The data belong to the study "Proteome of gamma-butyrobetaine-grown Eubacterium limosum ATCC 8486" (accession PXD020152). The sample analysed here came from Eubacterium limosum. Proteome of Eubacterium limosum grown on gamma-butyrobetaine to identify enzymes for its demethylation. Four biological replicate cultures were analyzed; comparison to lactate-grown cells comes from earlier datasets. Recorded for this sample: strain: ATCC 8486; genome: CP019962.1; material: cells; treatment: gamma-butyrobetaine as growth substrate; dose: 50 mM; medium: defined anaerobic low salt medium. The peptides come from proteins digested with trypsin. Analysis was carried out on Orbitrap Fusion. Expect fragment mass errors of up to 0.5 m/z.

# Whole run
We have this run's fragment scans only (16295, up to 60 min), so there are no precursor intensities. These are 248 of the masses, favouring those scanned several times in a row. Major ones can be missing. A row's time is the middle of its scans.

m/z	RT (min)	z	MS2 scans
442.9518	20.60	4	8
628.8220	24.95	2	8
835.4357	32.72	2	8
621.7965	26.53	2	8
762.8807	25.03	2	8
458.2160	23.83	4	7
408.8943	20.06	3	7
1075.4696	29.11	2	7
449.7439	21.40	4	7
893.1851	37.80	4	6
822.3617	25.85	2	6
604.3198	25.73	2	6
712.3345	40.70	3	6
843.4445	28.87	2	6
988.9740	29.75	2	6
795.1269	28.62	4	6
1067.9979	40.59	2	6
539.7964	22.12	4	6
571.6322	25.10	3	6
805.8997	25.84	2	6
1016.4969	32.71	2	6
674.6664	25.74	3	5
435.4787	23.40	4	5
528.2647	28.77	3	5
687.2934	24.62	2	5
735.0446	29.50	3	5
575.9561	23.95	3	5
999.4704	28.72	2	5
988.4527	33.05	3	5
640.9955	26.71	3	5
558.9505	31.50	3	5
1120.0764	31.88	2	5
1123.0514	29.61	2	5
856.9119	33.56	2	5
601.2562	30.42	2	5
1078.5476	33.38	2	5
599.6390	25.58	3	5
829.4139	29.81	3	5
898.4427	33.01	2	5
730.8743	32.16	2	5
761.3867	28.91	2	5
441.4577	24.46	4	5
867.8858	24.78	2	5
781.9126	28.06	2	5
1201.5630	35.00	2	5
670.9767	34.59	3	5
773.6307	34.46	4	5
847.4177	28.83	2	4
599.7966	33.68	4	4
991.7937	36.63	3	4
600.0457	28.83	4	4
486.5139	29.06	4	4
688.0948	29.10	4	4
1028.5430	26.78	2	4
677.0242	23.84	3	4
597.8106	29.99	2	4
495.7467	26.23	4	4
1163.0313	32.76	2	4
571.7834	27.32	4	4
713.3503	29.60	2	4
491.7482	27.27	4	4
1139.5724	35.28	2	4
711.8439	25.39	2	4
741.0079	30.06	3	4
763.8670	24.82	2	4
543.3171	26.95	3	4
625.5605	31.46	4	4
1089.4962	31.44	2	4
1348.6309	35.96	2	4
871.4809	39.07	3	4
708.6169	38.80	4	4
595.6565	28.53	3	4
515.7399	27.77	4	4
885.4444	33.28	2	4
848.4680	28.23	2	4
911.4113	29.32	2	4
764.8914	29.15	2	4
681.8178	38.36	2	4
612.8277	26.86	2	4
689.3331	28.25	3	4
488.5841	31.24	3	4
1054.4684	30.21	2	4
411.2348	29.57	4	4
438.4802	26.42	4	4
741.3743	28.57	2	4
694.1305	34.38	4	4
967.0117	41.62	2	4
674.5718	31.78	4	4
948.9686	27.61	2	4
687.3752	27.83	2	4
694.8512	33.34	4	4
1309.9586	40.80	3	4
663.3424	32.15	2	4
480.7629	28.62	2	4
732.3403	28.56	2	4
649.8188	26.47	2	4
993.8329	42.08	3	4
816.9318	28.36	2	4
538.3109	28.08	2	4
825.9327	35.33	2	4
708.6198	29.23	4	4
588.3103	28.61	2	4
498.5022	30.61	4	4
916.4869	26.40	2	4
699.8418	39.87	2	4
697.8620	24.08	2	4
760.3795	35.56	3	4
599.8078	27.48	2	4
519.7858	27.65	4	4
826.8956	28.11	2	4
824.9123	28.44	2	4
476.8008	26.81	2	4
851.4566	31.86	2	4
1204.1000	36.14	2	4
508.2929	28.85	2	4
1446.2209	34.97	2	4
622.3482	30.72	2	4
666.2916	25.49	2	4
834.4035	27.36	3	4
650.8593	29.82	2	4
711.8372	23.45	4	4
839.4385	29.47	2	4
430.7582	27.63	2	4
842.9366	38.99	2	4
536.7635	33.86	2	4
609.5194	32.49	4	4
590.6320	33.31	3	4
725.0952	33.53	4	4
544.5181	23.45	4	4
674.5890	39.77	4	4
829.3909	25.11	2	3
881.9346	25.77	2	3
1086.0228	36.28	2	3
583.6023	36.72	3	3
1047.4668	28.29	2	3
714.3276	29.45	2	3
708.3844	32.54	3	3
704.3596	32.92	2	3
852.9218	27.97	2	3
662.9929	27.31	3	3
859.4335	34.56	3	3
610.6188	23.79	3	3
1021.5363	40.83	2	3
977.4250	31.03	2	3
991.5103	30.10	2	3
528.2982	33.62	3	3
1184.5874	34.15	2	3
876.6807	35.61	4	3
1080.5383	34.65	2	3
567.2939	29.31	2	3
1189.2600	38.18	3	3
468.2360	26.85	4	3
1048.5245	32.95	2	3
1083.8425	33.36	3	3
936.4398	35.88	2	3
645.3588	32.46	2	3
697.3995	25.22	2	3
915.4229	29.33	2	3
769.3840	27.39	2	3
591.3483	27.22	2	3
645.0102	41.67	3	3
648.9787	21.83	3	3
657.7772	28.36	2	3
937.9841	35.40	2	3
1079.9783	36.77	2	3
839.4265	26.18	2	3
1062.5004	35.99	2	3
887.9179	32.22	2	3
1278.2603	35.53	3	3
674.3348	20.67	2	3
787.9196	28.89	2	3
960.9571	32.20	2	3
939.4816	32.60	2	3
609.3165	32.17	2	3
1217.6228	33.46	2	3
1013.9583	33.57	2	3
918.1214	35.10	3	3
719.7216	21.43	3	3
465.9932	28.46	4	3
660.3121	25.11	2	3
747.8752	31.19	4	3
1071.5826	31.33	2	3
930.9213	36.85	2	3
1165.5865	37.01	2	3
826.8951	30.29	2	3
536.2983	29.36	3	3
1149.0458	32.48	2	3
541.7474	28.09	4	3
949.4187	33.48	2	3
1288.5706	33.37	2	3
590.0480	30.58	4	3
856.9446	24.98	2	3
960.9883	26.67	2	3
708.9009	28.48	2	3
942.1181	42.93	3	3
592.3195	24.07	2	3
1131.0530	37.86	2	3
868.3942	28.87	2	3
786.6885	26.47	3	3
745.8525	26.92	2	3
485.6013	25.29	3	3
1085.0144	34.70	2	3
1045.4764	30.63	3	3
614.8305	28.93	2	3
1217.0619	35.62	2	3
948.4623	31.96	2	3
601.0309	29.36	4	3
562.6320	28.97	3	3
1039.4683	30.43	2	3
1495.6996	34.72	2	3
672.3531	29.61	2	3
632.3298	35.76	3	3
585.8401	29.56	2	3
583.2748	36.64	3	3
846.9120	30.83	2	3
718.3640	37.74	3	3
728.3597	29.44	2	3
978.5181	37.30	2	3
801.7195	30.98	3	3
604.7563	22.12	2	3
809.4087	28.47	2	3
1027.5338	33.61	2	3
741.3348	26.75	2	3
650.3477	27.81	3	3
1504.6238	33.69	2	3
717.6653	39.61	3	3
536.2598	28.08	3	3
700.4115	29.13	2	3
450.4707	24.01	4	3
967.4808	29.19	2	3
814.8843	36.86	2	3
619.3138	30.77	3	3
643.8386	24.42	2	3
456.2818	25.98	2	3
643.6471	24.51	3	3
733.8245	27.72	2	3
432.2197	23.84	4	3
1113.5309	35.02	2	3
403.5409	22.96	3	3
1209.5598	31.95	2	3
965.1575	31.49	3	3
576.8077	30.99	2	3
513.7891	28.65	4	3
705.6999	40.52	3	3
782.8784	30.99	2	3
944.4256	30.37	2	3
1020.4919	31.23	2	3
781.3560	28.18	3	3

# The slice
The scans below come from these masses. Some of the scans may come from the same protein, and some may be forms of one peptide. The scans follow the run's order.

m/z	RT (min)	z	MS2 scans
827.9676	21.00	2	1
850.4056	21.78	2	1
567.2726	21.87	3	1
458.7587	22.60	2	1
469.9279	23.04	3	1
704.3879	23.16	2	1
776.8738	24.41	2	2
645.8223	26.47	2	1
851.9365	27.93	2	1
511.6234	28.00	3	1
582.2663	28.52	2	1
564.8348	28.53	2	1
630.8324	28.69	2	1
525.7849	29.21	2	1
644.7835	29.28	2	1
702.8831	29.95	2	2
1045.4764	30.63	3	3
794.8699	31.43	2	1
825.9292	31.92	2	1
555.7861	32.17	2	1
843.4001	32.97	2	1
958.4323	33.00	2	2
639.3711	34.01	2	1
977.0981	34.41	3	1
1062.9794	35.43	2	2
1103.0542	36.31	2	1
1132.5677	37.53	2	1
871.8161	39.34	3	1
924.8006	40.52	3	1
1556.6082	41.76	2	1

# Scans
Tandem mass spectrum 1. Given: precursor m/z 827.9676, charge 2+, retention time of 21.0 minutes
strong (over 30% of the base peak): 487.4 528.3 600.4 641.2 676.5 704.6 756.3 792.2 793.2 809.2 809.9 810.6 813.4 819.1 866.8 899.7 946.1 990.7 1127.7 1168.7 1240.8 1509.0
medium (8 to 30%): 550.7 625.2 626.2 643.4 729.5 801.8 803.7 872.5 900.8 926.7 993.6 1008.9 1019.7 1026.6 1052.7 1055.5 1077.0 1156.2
Peak assignments: y(4) = 487.4 | y(5) +L = 600.4 | y(6) +E = 729.5 | y(8) +AV = 899.7 | y(10) +DI = 1127.7 | y(11) +L = 1240.8 | b(5) = 528.3 | b(6) +D = 643.4 | b(7) +I = 756.3 | b(9) +AV = 926.7 | b(10) +E = 1055.5 | b(11) +L = 1168.7 | b(14) +NII = 1509.0 | b(6)-H2O = 625.2 | parent-H2O^2 = 819.1 | y(8) isotope = 900.8
Top candidate: EGDILDIAVELNIIK (very strong, 99%)
Protein: Protein RecA (recA, A0ABT5UK38)

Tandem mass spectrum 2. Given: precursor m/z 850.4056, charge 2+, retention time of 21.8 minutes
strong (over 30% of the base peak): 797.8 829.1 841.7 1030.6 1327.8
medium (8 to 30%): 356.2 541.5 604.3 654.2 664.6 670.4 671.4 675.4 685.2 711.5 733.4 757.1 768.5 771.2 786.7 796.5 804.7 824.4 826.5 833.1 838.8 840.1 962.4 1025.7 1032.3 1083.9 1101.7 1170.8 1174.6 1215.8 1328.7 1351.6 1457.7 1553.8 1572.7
Peak assignments: y(7) = 675.4 | y(10) +PEE = 1030.6 | y(11) +A = 1101.7 | y(13) +PE = 1327.8 | y(13)^2 = 664.6 | y(15)^2 +DE = 786.7 | b(6) = 670.4 | b(9) +PEE = 1025.7 | b(15) = 1553.8 | b(3)-NH3 = 356.2 | parent-H2O^2 = 841.7 | y(13) isotope = 1328.7
Top candidate: KDEPEAPEEGSEALAK (very strong, 99%)
Protein: Protein RecA (recA, A0ABT5UK38)

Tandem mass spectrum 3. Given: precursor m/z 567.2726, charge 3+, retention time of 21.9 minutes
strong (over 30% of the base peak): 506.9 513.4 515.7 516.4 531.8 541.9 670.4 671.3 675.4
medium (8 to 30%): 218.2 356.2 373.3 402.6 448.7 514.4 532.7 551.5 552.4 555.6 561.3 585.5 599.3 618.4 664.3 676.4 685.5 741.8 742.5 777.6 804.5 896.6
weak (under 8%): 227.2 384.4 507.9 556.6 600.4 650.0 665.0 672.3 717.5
Same neutral mass as scan 2, in a different charge state and at about the same time. The peaks in common include scan 2's b(6), y(7) and y(13)^2.
Peak assignments: y(2) +AK = 218.2 | y(6) = 618.4 | y(7) +G = 675.4 | y(8) +E = 804.5 | y(8)^2 = 402.6 | y(10)^2 +PE = 515.7 | y(11)^2 +A = 551.5 | y(13)^2 +PE = 664.3 | b(3) +KDE = 373.3 | b(5) +PE = 599.3 | b(6) +A = 670.4 | b(8) +PE = 896.6 | b(8)^2 = 448.7 | b(9)^2 +E = 513.4 | b(10)^2 +G = 541.9 | b(11)^2 +S = 585.5 | b(12)^2 +E = 650.0 | b(13)^2 +A = 685.5 | b(14)^2 +L = 741.8 | b(2)-NH3 = 227.2 | b(3)-NH3 = 356.2 | b(15)^2 or y(15)-H2O^2 = 777.6 | parent-H2O^3 = 561.3 | b(6) isotope = 671.3 | y(7) isotope = 676.4
Top candidate: KDEPEAPEEGSEALAK (very strong, 99%)
Protein: Protein RecA (recA, A0ABT5UK38)

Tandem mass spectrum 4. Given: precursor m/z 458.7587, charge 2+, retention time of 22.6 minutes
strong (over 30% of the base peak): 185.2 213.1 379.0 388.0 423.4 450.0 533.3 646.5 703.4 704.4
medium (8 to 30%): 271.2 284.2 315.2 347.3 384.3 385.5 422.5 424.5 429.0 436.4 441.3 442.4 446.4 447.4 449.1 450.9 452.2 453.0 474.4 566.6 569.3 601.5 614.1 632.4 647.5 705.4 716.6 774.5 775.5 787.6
Peak assignments: y(4) = 446.4 | y(5) +S = 533.3 | y(6) +I = 646.5 | y(7) +Q = 774.5 | y(7)^2 = 388.0 | y(8)^2 +A = 423.4 | b(3) +AAQ = 271.2 | b(4) +I = 384.3 | parent-H2O^2 = 450.0 | y(6) isotope = 647.5 | y(7) isotope = 775.5
Top candidate: AAQISLADK (very strong, 99%)
Protein: Glucose-6-phosphate isomerase (pgi, A0AAC9W4A1)

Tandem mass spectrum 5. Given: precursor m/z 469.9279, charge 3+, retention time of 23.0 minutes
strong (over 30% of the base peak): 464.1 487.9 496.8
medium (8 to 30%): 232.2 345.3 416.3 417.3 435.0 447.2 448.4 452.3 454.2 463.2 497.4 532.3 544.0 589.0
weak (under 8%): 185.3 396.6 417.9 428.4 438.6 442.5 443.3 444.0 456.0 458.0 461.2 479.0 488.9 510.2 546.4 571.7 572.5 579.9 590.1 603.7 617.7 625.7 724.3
Peak assignments: y(2) +GR = 232.2 | y(3) +L = 345.3 | y(4) +A = 416.3 | y(9)^2 = 428.4 | b(9)^2 = 447.2 | b(10)^2 +V = 496.8 | b(11)^2 +A = 532.3 | b(12)^2 +L = 589.0 | b(10)-H2O^2 = 487.9 | parent-H2O^3 = 464.1
Top candidate: IHNTSPAATVALGR (very strong, 99%)
Protein: 33 kDa chaperonin (hslO, A0ABT5UTP3)

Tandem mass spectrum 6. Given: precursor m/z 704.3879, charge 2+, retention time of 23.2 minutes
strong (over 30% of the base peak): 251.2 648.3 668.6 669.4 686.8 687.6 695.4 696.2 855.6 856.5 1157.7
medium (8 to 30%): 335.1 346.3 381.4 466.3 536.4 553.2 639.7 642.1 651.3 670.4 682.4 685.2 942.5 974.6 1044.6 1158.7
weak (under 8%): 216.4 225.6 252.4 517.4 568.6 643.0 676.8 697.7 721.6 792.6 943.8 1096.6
Peak assignments: y(9) = 855.6 | y(10) +S = 942.5 | y(12) +NT = 1157.7 | y(13)^2 +H = 648.3 | b(2) +IH = 251.2 | b(4) +NT = 466.3 | b(5) +S = 553.2 | b(7) +PA = 721.6 | b(8) +A = 792.6 | b(5)-NH3 = 536.4 | b(10)-H2O = 974.6 | parent-H2O^2 = 695.4 | y(9) isotope = 856.5
Top candidate: IHNTSPAATVALGR (strong, 90%)
Protein: 33 kDa chaperonin (hslO, A0ABT5UTP3)

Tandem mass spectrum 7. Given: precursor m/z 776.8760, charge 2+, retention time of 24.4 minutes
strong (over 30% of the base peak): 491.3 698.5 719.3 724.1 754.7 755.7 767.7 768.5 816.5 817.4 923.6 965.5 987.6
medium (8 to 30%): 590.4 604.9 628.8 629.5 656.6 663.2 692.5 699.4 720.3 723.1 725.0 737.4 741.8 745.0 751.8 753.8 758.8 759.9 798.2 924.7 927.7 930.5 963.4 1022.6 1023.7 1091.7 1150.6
Peak assignments: y(5) = 491.3 | y(6) +V = 590.4 | y(7) +E = 719.3 | y(8) +P = 816.5 | y(9) +N = 930.5 | y(10) +G = 987.6 | y(11) +Y = 1150.6 | b(7) = 737.4 | b(9) +PE = 963.4 | parent-H2O^2 = 767.7 | y(8) isotope = 817.4
Top candidate: VGVM[Oxidation]YGNPEVTTGGR (very strong, 99%)
Protein: Protein RecA (recA, A0ABT5UK38)

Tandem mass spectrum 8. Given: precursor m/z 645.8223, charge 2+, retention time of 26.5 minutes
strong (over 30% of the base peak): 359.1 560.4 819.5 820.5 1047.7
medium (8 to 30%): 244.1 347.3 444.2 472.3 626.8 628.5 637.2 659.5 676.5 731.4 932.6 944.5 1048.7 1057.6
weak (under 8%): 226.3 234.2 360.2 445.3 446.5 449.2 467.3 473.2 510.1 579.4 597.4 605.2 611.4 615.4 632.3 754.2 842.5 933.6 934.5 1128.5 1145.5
Peak assignments: y(2) +SK = 234.2 | y(3) +I = 347.3 | y(4) +V = 446.5 | y(5) +N = 560.4 | y(6) +V = 659.5 | y(7) +C[Carbamidomethyl] = 819.5 | y(8) +I = 932.6 | y(9) +D = 1047.7 | b(2) +DQ = 244.1 | b(3) +D = 359.1 | b(4) +I = 472.3 | b(5) +C[Carbamidomethyl] = 632.3 | b(6) +V = 731.4 | b(8) +NV = 944.5 | b(9) +I = 1057.6 | y(10)-H2O^2 = 579.4 | b(2)-H2O = 226.3 | b(5)-NH3 = 615.4 | a(4) = 444.2 | parent-H2O^2 = 637.2 | b(3) isotope = 360.2 | b(4) isotope = 473.2 | y(7) isotope = 820.5 | y(8) isotope = 933.6 | y(9) isotope = 1048.7
Top candidate: DQDIC[Carbamidomethyl]VNVISK (very strong, 99%)
Protein: Glucose-6-phosphate isomerase (pgi, A0AAC9W4A1)

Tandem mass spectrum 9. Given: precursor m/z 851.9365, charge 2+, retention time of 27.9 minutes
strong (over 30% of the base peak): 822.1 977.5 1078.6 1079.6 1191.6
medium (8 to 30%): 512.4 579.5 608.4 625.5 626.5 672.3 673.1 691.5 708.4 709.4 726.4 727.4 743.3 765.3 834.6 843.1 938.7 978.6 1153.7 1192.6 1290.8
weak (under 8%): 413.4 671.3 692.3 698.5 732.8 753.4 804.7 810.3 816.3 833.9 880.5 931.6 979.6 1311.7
Peak assignments: y(5) = 579.5 | y(7) +GE = 765.3 | y(8) +D = 880.5 | y(9) +P = 977.5 | y(10) +T = 1078.6 | y(11) +I = 1191.6 | y(12) +V = 1290.8 | b(4) = 413.4 | b(5) +V = 512.4 | b(6) +I = 625.5 | b(7) +T = 726.4 | b(9) +PD = 938.7 | y(6)-NH3 = 691.5 | b(6)-NH3 = 608.4 | a(7) = 698.5 | a(12) = 1153.7 | y(6) or b(7)-H2O = 708.4 | parent-H2O^2 = 843.1 | b(7) isotope = 727.4 | y(10) isotope = 1079.6 | y(11) isotope = 1192.6
Top candidate: VGQQVITPDGEGEVFK (very strong, 99%)
Protein: Stage 0 sporulation protein (B2M23_02990, A0AAC9QRZ4)

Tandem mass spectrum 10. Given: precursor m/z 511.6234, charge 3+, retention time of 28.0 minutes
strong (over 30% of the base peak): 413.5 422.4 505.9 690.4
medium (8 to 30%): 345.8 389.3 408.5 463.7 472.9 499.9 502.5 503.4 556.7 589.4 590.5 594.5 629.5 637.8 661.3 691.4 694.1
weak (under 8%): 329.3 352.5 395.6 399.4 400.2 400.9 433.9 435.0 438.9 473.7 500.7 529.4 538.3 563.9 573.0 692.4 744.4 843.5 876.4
Peak assignments: y(3) +LEK = 389.3 | y(4) +L = 502.5 | y(5) +S = 589.4 | y(6) +T = 690.4 | y(6)^2 = 345.8 | y(8)^2 +SV = 438.9 | b(3) +KLS = 329.3 | b(7) = 744.4 | b(8) +V = 843.5 | b(8)^2 = 422.4 | b(9)^2 +T = 472.9 | b(11)^2 +SL = 573.0 | b(12)^2 +L = 629.5 | b(8)-H2O^2 = 413.5 | b(11)-H2O^2 = 563.9 | b(13)^2 or y(13)-H2O^2 = 694.1 | parent-H2O^3 = 505.9 | y(5) isotope = 590.5 | y(6) isotope = 691.4
Top candidate: KLSQAESVTSLLEK (very strong, 99%)
Protein: 33 kDa chaperonin (hslO, A0ABT5UTP3)

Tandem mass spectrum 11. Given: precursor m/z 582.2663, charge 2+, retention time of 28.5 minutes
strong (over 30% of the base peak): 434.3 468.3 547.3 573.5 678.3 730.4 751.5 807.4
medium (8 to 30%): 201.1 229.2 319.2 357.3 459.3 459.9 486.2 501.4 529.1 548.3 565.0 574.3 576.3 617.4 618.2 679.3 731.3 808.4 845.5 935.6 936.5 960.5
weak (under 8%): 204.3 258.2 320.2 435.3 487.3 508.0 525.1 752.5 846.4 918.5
Peak assignments: y(2) +GK = 204.3 | y(3) +D = 319.2 | y(4) +D = 434.3 | y(5) +I = 547.3 | y(6) +M = 678.3 | y(7) +E = 807.4 | y(8) +Q = 935.6 | y(9)^2 +L = 525.1 | b(2) +DL = 229.2 | b(3) +Q = 357.3 | b(4) +E = 486.2 | b(5) +M = 617.4 | b(6) +I = 730.4 | b(7) +D = 845.5 | b(8) +D = 960.5 | y(8)-NH3 = 918.5 | y(8)-H2O^2 = 459.3 | a(2) = 201.1 | y(8)^2 or b(4)-H2O = 468.3 | parent-H2O^2 = 573.5 | y(4) isotope = 435.3 | b(4) isotope = 487.3 | y(5) isotope = 548.3 | b(5) isotope = 618.2 | y(6) isotope = 679.3 | b(6) isotope = 731.3 | y(7) isotope = 808.4 | b(7) isotope = 846.4 | y(8) isotope = 936.5
Top candidate: DLQEMIDDGK (very strong, 99%)
Protein: 33 kDa chaperonin (hslO, A0ABT5UTP3)

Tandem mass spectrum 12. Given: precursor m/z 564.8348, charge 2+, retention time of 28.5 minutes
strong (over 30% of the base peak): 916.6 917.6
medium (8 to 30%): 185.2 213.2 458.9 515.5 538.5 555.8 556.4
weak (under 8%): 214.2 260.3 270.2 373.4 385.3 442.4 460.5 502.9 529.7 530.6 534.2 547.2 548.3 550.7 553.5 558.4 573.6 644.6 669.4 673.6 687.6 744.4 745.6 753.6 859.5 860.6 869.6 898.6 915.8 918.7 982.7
Peak assignments: y(4) = 460.5 | y(7) +GNL = 744.4 | y(8) +N[Deamidated] = 859.5 | y(9) +G = 916.6 | y(9)^2 = 458.9 | y(10)^2 +I = 515.5 | b(2) +VI = 213.2 | b(3) +G = 270.2 | b(4) +N[Deamidated] = 385.3 | b(9) = 869.6 | b(10) +I = 982.7 | b(6)-H2O = 538.5 | a(2) = 185.2 | parent-H2O^2 = 555.8 | y(8) isotope = 860.6 | y(9) isotope = 917.6
Top candidate: VIGN[Deamidated]GNLSIIK (very strong, 98%)
Protein: 33 kDa chaperonin (hslO, A0ABT5UTP3)

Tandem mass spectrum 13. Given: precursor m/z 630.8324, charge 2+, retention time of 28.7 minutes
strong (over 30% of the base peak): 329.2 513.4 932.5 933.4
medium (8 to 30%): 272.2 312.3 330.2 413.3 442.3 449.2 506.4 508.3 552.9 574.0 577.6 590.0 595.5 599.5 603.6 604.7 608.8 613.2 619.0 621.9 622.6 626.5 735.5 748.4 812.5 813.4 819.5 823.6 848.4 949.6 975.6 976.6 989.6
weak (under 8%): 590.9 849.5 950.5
Peak assignments: y(2) +PR = 272.2 | y(3) +G = 329.2 | y(4) +L = 442.3 | y(5) +A = 513.4 | y(6) +I = 626.5 | y(8) +GE = 812.5 | y(9) +Y = 975.6 | y(10)^2 +E = 552.9 | b(4) = 449.2 | b(7) +GEI = 748.4 | b(8) +A = 819.5 | b(9) +L = 932.5 | b(10) +G = 989.6 | parent-H2O^2 = 621.9 | y(8) isotope = 813.4 | b(9) isotope = 933.4 | y(9) isotope = 976.6
Top candidate: GVEYGEIALGPR (very strong, 99%)
Protein: Stage 0 sporulation protein (B2M23_02990, A0AAC9QRZ4)

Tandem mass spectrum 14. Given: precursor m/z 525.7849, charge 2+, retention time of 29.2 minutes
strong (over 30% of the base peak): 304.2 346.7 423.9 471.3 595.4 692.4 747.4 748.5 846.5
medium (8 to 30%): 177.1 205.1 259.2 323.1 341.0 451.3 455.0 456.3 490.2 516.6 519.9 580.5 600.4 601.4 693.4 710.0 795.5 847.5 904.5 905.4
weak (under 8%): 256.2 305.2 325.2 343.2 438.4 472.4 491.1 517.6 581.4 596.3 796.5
Peak assignments: y(4) = 471.3 | y(5) +E = 600.4 | y(6) +F = 747.4 | y(7) +V = 846.5 | y(7)^2 = 423.9 | b(2) +GF = 205.1 | b(3) +V = 304.2 | b(4) +F = 451.3 | b(8) = 904.5 | a(2) = 177.1 | y(4) isotope = 472.4 | y(5) isotope = 601.4 | y(6) isotope = 748.5 | y(7) isotope = 847.5 | b(8) isotope = 905.4
Top candidate: GFVFEPQVK (very strong, 99%)
Protein: 33 kDa chaperonin (hslO, A0ABT5UTP3)

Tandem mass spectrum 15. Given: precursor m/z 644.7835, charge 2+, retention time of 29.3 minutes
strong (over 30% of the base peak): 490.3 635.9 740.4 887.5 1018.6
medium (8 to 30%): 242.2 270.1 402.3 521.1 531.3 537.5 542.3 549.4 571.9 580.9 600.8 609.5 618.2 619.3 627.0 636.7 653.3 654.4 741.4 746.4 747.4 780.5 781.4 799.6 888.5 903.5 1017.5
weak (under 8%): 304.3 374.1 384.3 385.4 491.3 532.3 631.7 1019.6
Peak assignments: y(2) +ER = 304.3 | y(4) +GE = 490.3 | y(5) +Y = 653.3 | y(6) +S = 740.4 | y(7) +F = 887.5 | y(8)^2 +W = 537.5 | y(9)^2 +S = 580.9 | y(10)^2 +G = 609.5 | b(4) = 402.3 | b(5) +F = 549.4 | b(7) +SY = 799.6 | b(4)-H2O = 384.3 | b(5)-H2O = 531.3 | b(6)-H2O = 618.2 | a(4) = 374.1 | parent-H2O^2 = 635.9 | y(4) isotope = 491.3 | b(5)-H2O isotope = 532.3 | y(5) isotope = 654.4 | y(6) isotope = 741.4 | y(7) isotope = 888.5
Top candidate: AGSWFSYGEER (very strong, 99%)
Protein: Protein RecA (recA, A0ABT5UK38)

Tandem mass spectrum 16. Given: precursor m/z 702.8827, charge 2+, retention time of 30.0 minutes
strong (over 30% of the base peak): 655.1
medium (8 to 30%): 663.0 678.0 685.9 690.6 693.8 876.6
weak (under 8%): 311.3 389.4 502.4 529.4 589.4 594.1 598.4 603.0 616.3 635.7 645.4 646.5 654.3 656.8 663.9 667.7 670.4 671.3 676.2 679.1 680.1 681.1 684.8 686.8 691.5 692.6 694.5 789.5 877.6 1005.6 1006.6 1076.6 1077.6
Compared with scan 10, this peptide measures about 128.10 Da lighter. Shared peaks include that scan's y(4), y(5) and y(6).
Peak assignments: y(4) = 502.4 | y(5) +S = 589.4 | y(6) +T = 690.6 | y(7) +V = 789.5 | y(8) +S = 876.6 | y(9) +E = 1005.6 | y(10) +A = 1076.6 | y(11)^2 +Q = 603.0 | y(12)^2 +S = 646.5 | parent-H2O^2 = 693.8 | y(6) isotope = 691.5 | y(8) isotope = 877.6 | y(9) isotope = 1006.6 | y(10) isotope = 1077.6
Top candidate: LSQAESVTSLLEK (very strong, 99%)
Protein: 33 kDa chaperonin (hslO, A0ABT5UTP3)

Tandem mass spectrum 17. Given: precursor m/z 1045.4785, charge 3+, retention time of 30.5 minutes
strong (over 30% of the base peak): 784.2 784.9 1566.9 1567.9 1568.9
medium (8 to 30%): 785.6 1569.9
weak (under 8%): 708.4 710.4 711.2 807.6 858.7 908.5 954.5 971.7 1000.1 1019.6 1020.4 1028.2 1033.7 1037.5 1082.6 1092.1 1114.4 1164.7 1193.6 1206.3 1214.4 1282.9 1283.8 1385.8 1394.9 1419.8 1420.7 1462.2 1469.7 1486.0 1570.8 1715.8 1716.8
Peak assignments: y(6) = 708.4 | y(8) +TV = 908.5 | y(9) +E = 1037.5 | y(13) = 1419.8 | y(13)^2 = 710.4 | y(23)^2 = 1282.9 | b(15) = 1715.8 | b(15)^2 = 858.7 | b(18)^2 +PEG = 1000.1 | b(20)^2 +VE = 1114.4 | b(21)^2 +T = 1164.7 | b(22)^2 +V = 1214.4 | y(13) isotope = 1420.7 | b(15) isotope = 1716.8
Top candidate: LVMNLGYSHPVEMEDPEGVETVC[Carbamidomethyl]DGQTK (strong, 90%)
Protein: Large ribosomal subunit protein uL6 (rplF, A0AAC9QT28)

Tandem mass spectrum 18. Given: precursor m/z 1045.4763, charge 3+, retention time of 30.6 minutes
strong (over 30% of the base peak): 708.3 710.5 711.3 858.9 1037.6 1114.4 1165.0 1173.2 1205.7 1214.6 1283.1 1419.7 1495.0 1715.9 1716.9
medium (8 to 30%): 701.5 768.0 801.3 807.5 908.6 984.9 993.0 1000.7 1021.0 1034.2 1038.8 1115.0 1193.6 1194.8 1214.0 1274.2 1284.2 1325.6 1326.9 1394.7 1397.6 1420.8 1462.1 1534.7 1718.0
Same precursor as scan 17 and at about the same time. The peaks in common include that scan's b(15)^2, b(20)^2, b(22)^2, y(6), y(8), y(9), y(13) and y(13)^2.
Peak assignments: y(6) = 708.3 | y(7) +V = 807.5 | y(8) +T = 908.6 | y(9) +E = 1037.6 | y(11) +GV = 1193.6 | y(13) +PE = 1419.7 | y(13)^2 = 710.5 | y(14) +D = 1534.7 | y(14)^2 = 768.0 | b(14)^2 = 801.3 | b(15) +D = 1715.9 | b(15)^2 = 858.9 | b(20)^2 = 1114.4 | b(22)^2 +TV = 1214.0 | b(27)^2 = 1495.0 | y(13) isotope = 1420.8 | b(15) isotope = 1716.9
Top candidate: LVMNLGYSHPVEMEDPEGVETVC[Carbamidomethyl]DGQTK (strong, 90%)
Protein: Large ribosomal subunit protein uL6 (rplF, A0AAC9QT28)

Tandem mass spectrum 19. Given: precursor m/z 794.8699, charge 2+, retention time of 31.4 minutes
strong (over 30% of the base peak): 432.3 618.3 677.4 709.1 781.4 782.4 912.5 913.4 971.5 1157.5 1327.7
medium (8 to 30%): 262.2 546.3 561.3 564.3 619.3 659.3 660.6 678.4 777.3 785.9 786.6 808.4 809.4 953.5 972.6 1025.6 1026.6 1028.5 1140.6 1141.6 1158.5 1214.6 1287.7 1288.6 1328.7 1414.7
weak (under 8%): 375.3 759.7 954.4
Peak assignments: y(2) +SR = 262.2 | y(3) +I = 375.3 | y(4) +G = 432.3 | y(5) +E = 561.3 | y(6) +G = 618.3 | y(7) +Y = 781.4 | y(8) +M = 912.5 | y(9) +I = 1025.6 | y(10) +D = 1140.6 | y(11) +F = 1287.7 | y(12)^2 +E = 709.1 | b(5) = 564.3 | b(6) +I = 677.4 | b(7) +M = 808.4 | b(8) +Y = 971.5 | b(9) +G = 1028.5 | b(10) +E = 1157.5 | b(11) +G = 1214.6 | b(12) +I = 1327.7 | b(13) +S = 1414.7 | b(5)-H2O = 546.3 | b(6)-H2O = 659.3 | b(8)-H2O = 953.5 | parent-H2O^2 = 785.9 | y(6) isotope = 619.3 | b(6) isotope = 678.4 | y(7) isotope = 782.4 | b(7) isotope = 809.4 | y(8) isotope = 913.4 | b(8) isotope = 972.6 | y(9) isotope = 1026.6 | y(10) isotope = 1141.6 | b(10) isotope = 1158.5 | y(11) isotope = 1288.6 | b(12) isotope = 1328.7
Top candidate: TAEFDIMYGEGISR (very strong, 99%)
Protein: Protein RecA (recA, A0ABT5UK38)

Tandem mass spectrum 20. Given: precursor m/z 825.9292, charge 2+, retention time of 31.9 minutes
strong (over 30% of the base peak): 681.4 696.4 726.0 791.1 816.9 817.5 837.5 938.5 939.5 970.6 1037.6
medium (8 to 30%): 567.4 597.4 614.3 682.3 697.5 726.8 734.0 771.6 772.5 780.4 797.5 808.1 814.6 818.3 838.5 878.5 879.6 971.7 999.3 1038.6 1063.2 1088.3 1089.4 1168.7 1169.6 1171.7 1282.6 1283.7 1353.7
Peak assignments: y(5) = 567.4 | y(6) +N = 681.4 | y(7) +V = 780.4 | y(8) +G = 837.5 | y(9) +T = 938.5 | y(10) +V = 1037.6 | y(11) +M = 1168.7 | y(12) +N = 1282.6 | y(13) +A = 1353.7 | y(14)^2 +I = 734.0 | b(6) = 614.3 | b(8) +VT = 814.6 | b(10) +GV = 970.6 | b(12) +NS = 1171.7 | b(6)-NH3 = 597.4 | b(7)-NH3 = 696.4 | b(8)-NH3 = 797.5 | parent-H2O^2 = 816.9 | y(6) isotope = 682.3 | b(7)-NH3 isotope = 697.5 | y(8) isotope = 838.5 | y(9) isotope = 939.5 | b(10) isotope = 971.7 | y(10) isotope = 1038.6 | y(12) isotope = 1283.7
Top candidate: ALIANMVTGVNSGFEK (very strong, 99%)
Protein: Large ribosomal subunit protein uL6 (rplF, A0AAC9QT28)

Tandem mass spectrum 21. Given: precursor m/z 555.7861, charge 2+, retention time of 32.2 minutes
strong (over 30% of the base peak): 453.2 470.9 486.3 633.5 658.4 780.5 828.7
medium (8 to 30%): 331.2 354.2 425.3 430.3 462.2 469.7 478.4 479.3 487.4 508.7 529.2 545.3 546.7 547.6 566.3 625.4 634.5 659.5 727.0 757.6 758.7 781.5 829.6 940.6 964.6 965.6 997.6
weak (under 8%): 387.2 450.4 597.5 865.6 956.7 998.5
Peak assignments: y(4) = 486.3 | y(5) +F = 633.5 | y(6) +F = 780.5 | y(7) +C[Carbamidomethyl] = 940.6 | y(7)^2 = 470.9 | y(8) +G = 997.6 | b(3) +LGC[Carbamidomethyl] = 331.2 | b(4) +F = 478.4 | b(5) +F = 625.4 | b(8) +PLE = 964.6 | a(4) = 450.4 | y(4) isotope = 487.4 | y(5) isotope = 634.5 | y(6) isotope = 781.5 | b(8) isotope = 965.6
Top candidate: LGC[Carbamidomethyl]FFPLEK (very strong, 99%)
Protein: Phospholipase C/D domain-containing protein (B2M23_02305, A0AAC9QRM0)

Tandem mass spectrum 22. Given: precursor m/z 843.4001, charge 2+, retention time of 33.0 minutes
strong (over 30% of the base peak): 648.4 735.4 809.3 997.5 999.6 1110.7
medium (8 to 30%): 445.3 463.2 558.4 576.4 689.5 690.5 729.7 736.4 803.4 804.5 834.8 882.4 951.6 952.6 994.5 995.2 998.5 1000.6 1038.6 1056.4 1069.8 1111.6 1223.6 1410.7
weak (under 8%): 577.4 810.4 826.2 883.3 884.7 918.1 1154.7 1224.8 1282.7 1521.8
Peak assignments: y(5) = 648.4 | y(6) +S = 735.4 | y(7) +F = 882.4 | y(8) +D = 997.5 | y(9) +L = 1110.7 | y(10) +L = 1223.6 | y(12)^2 +YA = 729.7 | b(4) = 463.2 | b(5) +L = 576.4 | b(6) +L = 689.5 | b(7) +D = 804.5 | b(8) +F = 951.6 | b(9) +S = 1038.6 | b(11) +DE = 1282.7 | b(12) +Q = 1410.7 | b(4)-H2O = 445.3 | b(5)-H2O = 558.4 | b(13)-H2O = 1521.8 | parent-H2O^2 = 834.8 | b(5) isotope = 577.4 | b(6) isotope = 690.5 | y(6) isotope = 736.4 | y(7) isotope = 883.3 | y(8) isotope = 998.5 | y(9) isotope = 1111.6 | y(10) isotope = 1224.8
Top candidate: EVYALLDFSDEQEK (very strong, 99%)
Protein: Alkyl sulfatase dimerization domain-containing protein (PTZ04_08395, A0ABT5UND5)

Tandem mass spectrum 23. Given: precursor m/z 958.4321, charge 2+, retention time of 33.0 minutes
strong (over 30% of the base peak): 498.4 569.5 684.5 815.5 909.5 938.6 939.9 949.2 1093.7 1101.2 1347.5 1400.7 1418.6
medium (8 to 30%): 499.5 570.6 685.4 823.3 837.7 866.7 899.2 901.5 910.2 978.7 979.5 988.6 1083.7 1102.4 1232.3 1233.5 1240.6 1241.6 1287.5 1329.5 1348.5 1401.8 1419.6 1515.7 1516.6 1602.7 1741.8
Peak assignments: y(4) = 498.4 | y(5) +A = 569.5 | y(6) +D = 684.5 | y(7) +M = 815.5 | y(8) +Y = 978.7 | y(9) +D = 1093.7 | y(10) +F = 1240.6 | y(11) +C[Carbamidomethyl] = 1400.7 | y(13) +SD = 1602.7 | y(14)^2 +E = 866.7 | b(7) = 823.3 | b(8) +D = 938.6 | b(11) +YMD = 1347.5 | b(12) +A = 1418.6 | b(15) +PII = 1741.8 | b(9)-H2O = 1083.7 | b(11)-H2O = 1329.5 | y(12) or b(13) = 1515.7 | parent-H2O^2 = 949.2 | y(4) isotope = 499.5 | y(5) isotope = 570.6 | y(6) isotope = 685.4 | y(8) isotope = 979.5 | y(10) isotope = 1241.6 | b(11) isotope = 1348.5 | y(11) isotope = 1401.8 | b(12) isotope = 1419.6
Top candidate: IAESDC[Carbamidomethyl]FDYMDAPIIR (very strong, 99%)
Protein: Alpha-ketoacid dehydrogenase subunit beta (B2M23_13205, A0AAC9W409)

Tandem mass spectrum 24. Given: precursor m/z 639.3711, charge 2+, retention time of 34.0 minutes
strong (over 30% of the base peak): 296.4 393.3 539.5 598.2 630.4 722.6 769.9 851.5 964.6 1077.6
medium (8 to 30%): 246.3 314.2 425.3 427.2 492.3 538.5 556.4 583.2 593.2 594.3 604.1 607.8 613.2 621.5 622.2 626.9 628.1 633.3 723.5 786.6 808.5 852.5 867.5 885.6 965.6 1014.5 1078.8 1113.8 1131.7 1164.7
Peak assignments: y(2) +VK = 246.3 | y(3) +F = 393.3 | y(4) +V = 492.3 | y(6) +ET = 722.6 | y(7) +E = 851.5 | y(8) +L = 964.6 | y(9) +I = 1077.6 | y(9)^2 = 539.5 | y(10) +S = 1164.7 | y(10)^2 = 583.2 | b(3) +LSI = 314.2 | b(4) +L = 427.2 | b(5) +E = 556.4 | b(7) +ET = 786.6 | b(8) +V = 885.6 | b(10) +FV = 1131.7 | b(3)-H2O = 296.4 | b(8)-H2O = 867.5 | b(9)-H2O = 1014.5 | parent-H2O^2 = 630.4 | y(6) isotope = 723.5 | y(7) isotope = 852.5 | y(8) isotope = 965.6
Top candidate: LSILEETVFVK (very strong, 99%)
Protein: Stage 0 sporulation protein (B2M23_02990, A0AAC9QRZ4)

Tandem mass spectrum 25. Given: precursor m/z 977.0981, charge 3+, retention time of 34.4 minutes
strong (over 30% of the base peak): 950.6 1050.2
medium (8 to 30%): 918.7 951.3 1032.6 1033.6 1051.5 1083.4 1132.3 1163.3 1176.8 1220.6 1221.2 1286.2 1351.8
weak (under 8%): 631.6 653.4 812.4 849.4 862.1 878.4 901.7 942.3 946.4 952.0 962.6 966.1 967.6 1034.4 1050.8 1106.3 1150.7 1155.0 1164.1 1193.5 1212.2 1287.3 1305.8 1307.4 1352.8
Peak assignments: y(7) = 878.4 | y(10) +SEV = 1193.5 | y(16)^2 = 918.7 | y(18)^2 +LD = 1032.6 | y(20)^2 +NF = 1163.3 | y(21)^2 +D = 1220.6 | y(22)^2 +M = 1286.2 | y(23)^2 +M = 1351.8 | b(7)-NH3 = 849.4
Top candidate: INMMDNFLDNDNVTVSEVHEMYGNK (strong, 90%)
Protein: Phospholipase C/D domain-containing protein (B2M23_02305, A0AAC9QRM0)

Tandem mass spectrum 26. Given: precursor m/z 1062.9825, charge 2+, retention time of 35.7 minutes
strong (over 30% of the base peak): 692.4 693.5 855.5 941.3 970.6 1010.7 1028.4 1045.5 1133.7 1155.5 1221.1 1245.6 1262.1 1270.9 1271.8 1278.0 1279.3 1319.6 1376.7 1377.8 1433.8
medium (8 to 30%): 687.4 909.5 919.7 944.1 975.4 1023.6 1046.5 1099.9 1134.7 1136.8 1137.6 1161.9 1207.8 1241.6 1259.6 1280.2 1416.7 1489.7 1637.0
Peak assignments: y(6) = 692.4 | y(7) +Y = 855.5 | y(8) +D = 970.6 | y(9) +Y = 1133.7 | y(10) +W = 1319.6 | y(11) +G = 1376.7 | y(12) +L = 1489.7 | y(13) +F = 1637.0 | b(11) = 1155.5 | b(13) +DY = 1433.8 | y(9) isotope = 1134.7 | y(11) isotope = 1377.8
Top candidate: TGAGSDFLGWYDYPVAYDK (very strong, 99%)
Protein: Glucose-6-phosphate isomerase (pgi, A0AAC9W4A1)

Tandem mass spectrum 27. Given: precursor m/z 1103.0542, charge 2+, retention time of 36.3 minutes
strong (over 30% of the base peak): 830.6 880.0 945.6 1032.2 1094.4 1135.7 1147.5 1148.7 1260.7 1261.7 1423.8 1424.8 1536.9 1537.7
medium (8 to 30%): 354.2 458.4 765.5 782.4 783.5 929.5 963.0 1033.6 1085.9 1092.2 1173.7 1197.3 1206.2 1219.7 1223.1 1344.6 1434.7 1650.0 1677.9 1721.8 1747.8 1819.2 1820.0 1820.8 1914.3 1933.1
Peak assignments: y(4) = 458.4 | y(8) = 830.6 | y(11) +DSD = 1147.5 | y(12) +L = 1260.7 | y(13) +Y = 1423.8 | y(14) +L = 1536.9 | y(15) +I = 1650.0 | b(8) = 782.4 | b(11) +YLD = 1173.7 | b(17) = 1747.8 | b(4)-H2O = 354.2 | b(8)-NH3 = 765.5 | b(9) or y(9) = 945.6 | parent-H2O^2 = 1094.4 | y(12) isotope = 1261.7 | y(13) isotope = 1424.8 | y(14) isotope = 1537.7
Top candidate: EGANLAILYLDSDDDAAAIVR (very strong, 99%)
Protein: NAD(P)-dependent oxidoreductase (B2M23_18115, A0AAC9QX42)

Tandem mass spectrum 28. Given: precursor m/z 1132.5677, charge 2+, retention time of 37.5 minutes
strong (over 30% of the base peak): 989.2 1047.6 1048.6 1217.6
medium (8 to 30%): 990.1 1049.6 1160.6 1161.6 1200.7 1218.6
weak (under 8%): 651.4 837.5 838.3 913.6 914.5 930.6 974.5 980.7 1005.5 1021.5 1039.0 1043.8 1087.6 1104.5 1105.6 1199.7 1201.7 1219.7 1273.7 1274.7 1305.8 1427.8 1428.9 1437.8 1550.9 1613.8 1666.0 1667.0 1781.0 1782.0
Peak assignments: y(5) = 651.4 | y(7) +GE = 837.5 | y(9) +PI = 1047.6 | y(10) +I = 1160.6 | y(11) +L = 1273.7 | y(13) +NY = 1550.9 | y(14) +D = 1666.0 | y(17)^2 +PVD = 989.2 | b(10) = 1104.5 | b(11) +I = 1217.6 | b(13) +PI = 1427.8 | b(15) +GE = 1613.8 | b(9)-NH3 = 974.5 | b(10)-NH3 = 1087.6 | b(11)-H2O = 1199.7 | b(11)-NH3 = 1200.7 | y(7) isotope = 838.3 | y(9) isotope = 1048.6 | b(10) isotope = 1105.6 | b(11)-NH3 isotope = 1201.7 | b(11) isotope = 1218.6 | y(11) isotope = 1274.7 | b(13) isotope = 1428.9 | y(14) isotope = 1667.0
Top candidate: GMVPVDDNYLIPIGETFVER (very strong, 99%)
Protein: Alpha-ketoacid dehydrogenase subunit beta (B2M23_13205, A0AAC9W409)

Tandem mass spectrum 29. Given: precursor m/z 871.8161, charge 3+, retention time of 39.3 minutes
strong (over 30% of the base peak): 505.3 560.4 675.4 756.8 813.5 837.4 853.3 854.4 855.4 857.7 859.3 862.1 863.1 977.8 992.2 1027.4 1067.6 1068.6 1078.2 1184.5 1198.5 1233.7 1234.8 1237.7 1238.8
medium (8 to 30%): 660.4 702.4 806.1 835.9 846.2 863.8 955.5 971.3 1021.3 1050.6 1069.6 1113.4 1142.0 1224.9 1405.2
Peak assignments: none
Top candidate: unknown

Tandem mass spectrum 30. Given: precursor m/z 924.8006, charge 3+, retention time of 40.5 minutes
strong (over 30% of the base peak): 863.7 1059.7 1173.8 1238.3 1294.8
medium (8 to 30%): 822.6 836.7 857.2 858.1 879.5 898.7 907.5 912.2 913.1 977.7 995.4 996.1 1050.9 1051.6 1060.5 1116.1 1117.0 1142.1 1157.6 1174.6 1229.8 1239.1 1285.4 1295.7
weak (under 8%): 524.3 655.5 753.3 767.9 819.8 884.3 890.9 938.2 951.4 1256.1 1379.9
Peak assignments: none
Top candidate: none found

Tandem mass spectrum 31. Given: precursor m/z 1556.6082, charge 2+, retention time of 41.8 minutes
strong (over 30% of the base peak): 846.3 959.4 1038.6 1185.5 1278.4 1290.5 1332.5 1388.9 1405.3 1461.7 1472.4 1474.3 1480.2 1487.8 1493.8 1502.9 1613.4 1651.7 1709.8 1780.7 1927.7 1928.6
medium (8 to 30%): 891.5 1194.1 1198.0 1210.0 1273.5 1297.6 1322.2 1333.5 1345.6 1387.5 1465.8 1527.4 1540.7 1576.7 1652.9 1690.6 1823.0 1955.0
Peak assignments: y(9) = 1185.5 | y(10) +F = 1332.5 | y(11) +E = 1461.7 | y(12) +D = 1576.7 | b(8) = 846.3 | b(9) +L = 959.4 | b(12) +SDE = 1290.5 | b(15) +DMD = 1651.7 | b(16) +E = 1780.7 | b(17) +F = 1927.7 | y(13)-NH3 = 1690.6 | b(12)-NH3 = 1273.5 | b(13)-H2O = 1387.5 | y(10) isotope = 1333.5 | b(15) isotope = 1652.9 | b(17) isotope = 1928.6
Top candidate: DQAEMAAELSDEDMDEFFELNEFEEE (strong, 90%)
Protein: Protein RecA (recA, A0ABT5UK38)

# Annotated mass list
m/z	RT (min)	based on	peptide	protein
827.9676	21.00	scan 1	EGDILDIAVELNIIK	recA
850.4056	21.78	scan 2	KDEPEAPEEGSEALAK	recA
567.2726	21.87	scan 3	KDEPEAPEEGSEALAK	recA
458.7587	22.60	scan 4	AAQISLADK	pgi
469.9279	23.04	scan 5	IHNTSPAATVALGR	hslO
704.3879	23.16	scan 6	IHNTSPAATVALGR	hslO
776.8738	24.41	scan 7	VGVM[Oxidation]YGNPEVTTGGR	recA
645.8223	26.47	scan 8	DQDIC[Carbamidomethyl]VNVISK	pgi
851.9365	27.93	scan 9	VGQQVITPDGEGEVFK	Stage 0 sporulation protein (A0AAC9QRZ4)
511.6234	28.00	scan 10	KLSQAESVTSLLEK	hslO
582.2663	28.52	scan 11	DLQEMIDDGK	hslO
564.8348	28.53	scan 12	VIGN[Deamidated]GNLSIIK	hslO
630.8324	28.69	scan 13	GVEYGEIALGPR	Stage 0 sporulation protein (A0AAC9QRZ4)
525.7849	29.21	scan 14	GFVFEPQVK	hslO
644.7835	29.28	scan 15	AGSWFSYGEER	recA
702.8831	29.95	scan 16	LSQAESVTSLLEK	hslO
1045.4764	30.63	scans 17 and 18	LVMNLGYSHPVEMEDPEGVETVC[Carbamidomethyl]DGQTK	rplF
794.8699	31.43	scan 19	TAEFDIMYGEGISR	recA
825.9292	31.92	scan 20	ALIANMVTGVNSGFEK	rplF
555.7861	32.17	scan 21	LGC[Carbamidomethyl]FFPLEK	Phospholipase C/D domain-containing protein (A0AAC9QRM0)
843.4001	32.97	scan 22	EVYALLDFSDEQEK	Alkyl sulfatase dimerization domain-containing protein (A0ABT5UND5)
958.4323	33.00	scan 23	IAESDC[Carbamidomethyl]FDYMDAPIIR	Alpha-ketoacid dehydrogenase subunit beta (A0AAC9W409)
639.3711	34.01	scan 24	LSILEETVFVK	Stage 0 sporulation protein (A0AAC9QRZ4)
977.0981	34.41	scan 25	INMMDNFLDNDNVTVSEVHEMYGNK	Phospholipase C/D domain-containing protein (A0AAC9QRM0)
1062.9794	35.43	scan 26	TGAGSDFLGWYDYPVAYDK	pgi
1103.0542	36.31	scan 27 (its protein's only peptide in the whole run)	EGANLAILYLDSDDDAAAIVR	NAD(P)-dependent oxidoreductase (A0AAC9QX42) (rests on one peptide)
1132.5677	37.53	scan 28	GMVPVDDNYLIPIGETFVER	Alpha-ketoacid dehydrogenase subunit beta (A0AAC9W409)
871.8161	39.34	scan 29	unlabelled	-
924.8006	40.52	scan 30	unlabelled	-
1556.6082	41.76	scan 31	DQAEMAAELSDEDMDEFFELNEFEEE	recA

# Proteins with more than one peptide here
- Scans 1, 2, 3, 7, 15, 19 and 31: 6 peptides of Protein RecA (recA, A0ABT5UK38). These scans cover residues 214-228, 272-300, 302-312 and 345-386 of its 386 residues.
- Scans 4, 8 and 26: 3 peptides of Glucose-6-phosphate isomerase (pgi, A0AAC9W4A1). These scans cover residues 21-29, 35-53 and 129-139 of its 446 residues.
- Scans 5, 6, 10, 11, 12, 14 and 16: 6 peptides of 33 kDa chaperonin (hslO, A0ABT5UTP3). These scans cover residues 32-45, 89-97, 107-117, 191-204 and 251-260 of its 302 residues.
- Scans 9, 13 and 24: 3 peptides of Stage 0 sporulation protein (B2M23_02990, A0AAC9QRZ4). These scans cover residues 39-50 and 223-249 of its 299 residues.
- Scans 17, 18 and 20: 2 peptides of Large ribosomal subunit protein uL6 (rplF, A0AAC9QT28). These scans cover residues 70-85 and 103-130 of its 177 residues.
- Scans 21 and 25: 2 peptides of Phospholipase C/D domain-containing protein (B2M23_02305, A0AAC9QRM0). These scans cover residues 153-161 and 282-306 of its 333 residues.
- Scans 23 and 28: 2 peptides of Alpha-ketoacid dehydrogenase subunit beta (B2M23_13205, A0AAC9W409). These scans cover residues 183-202 and 279-294 of its 331 residues.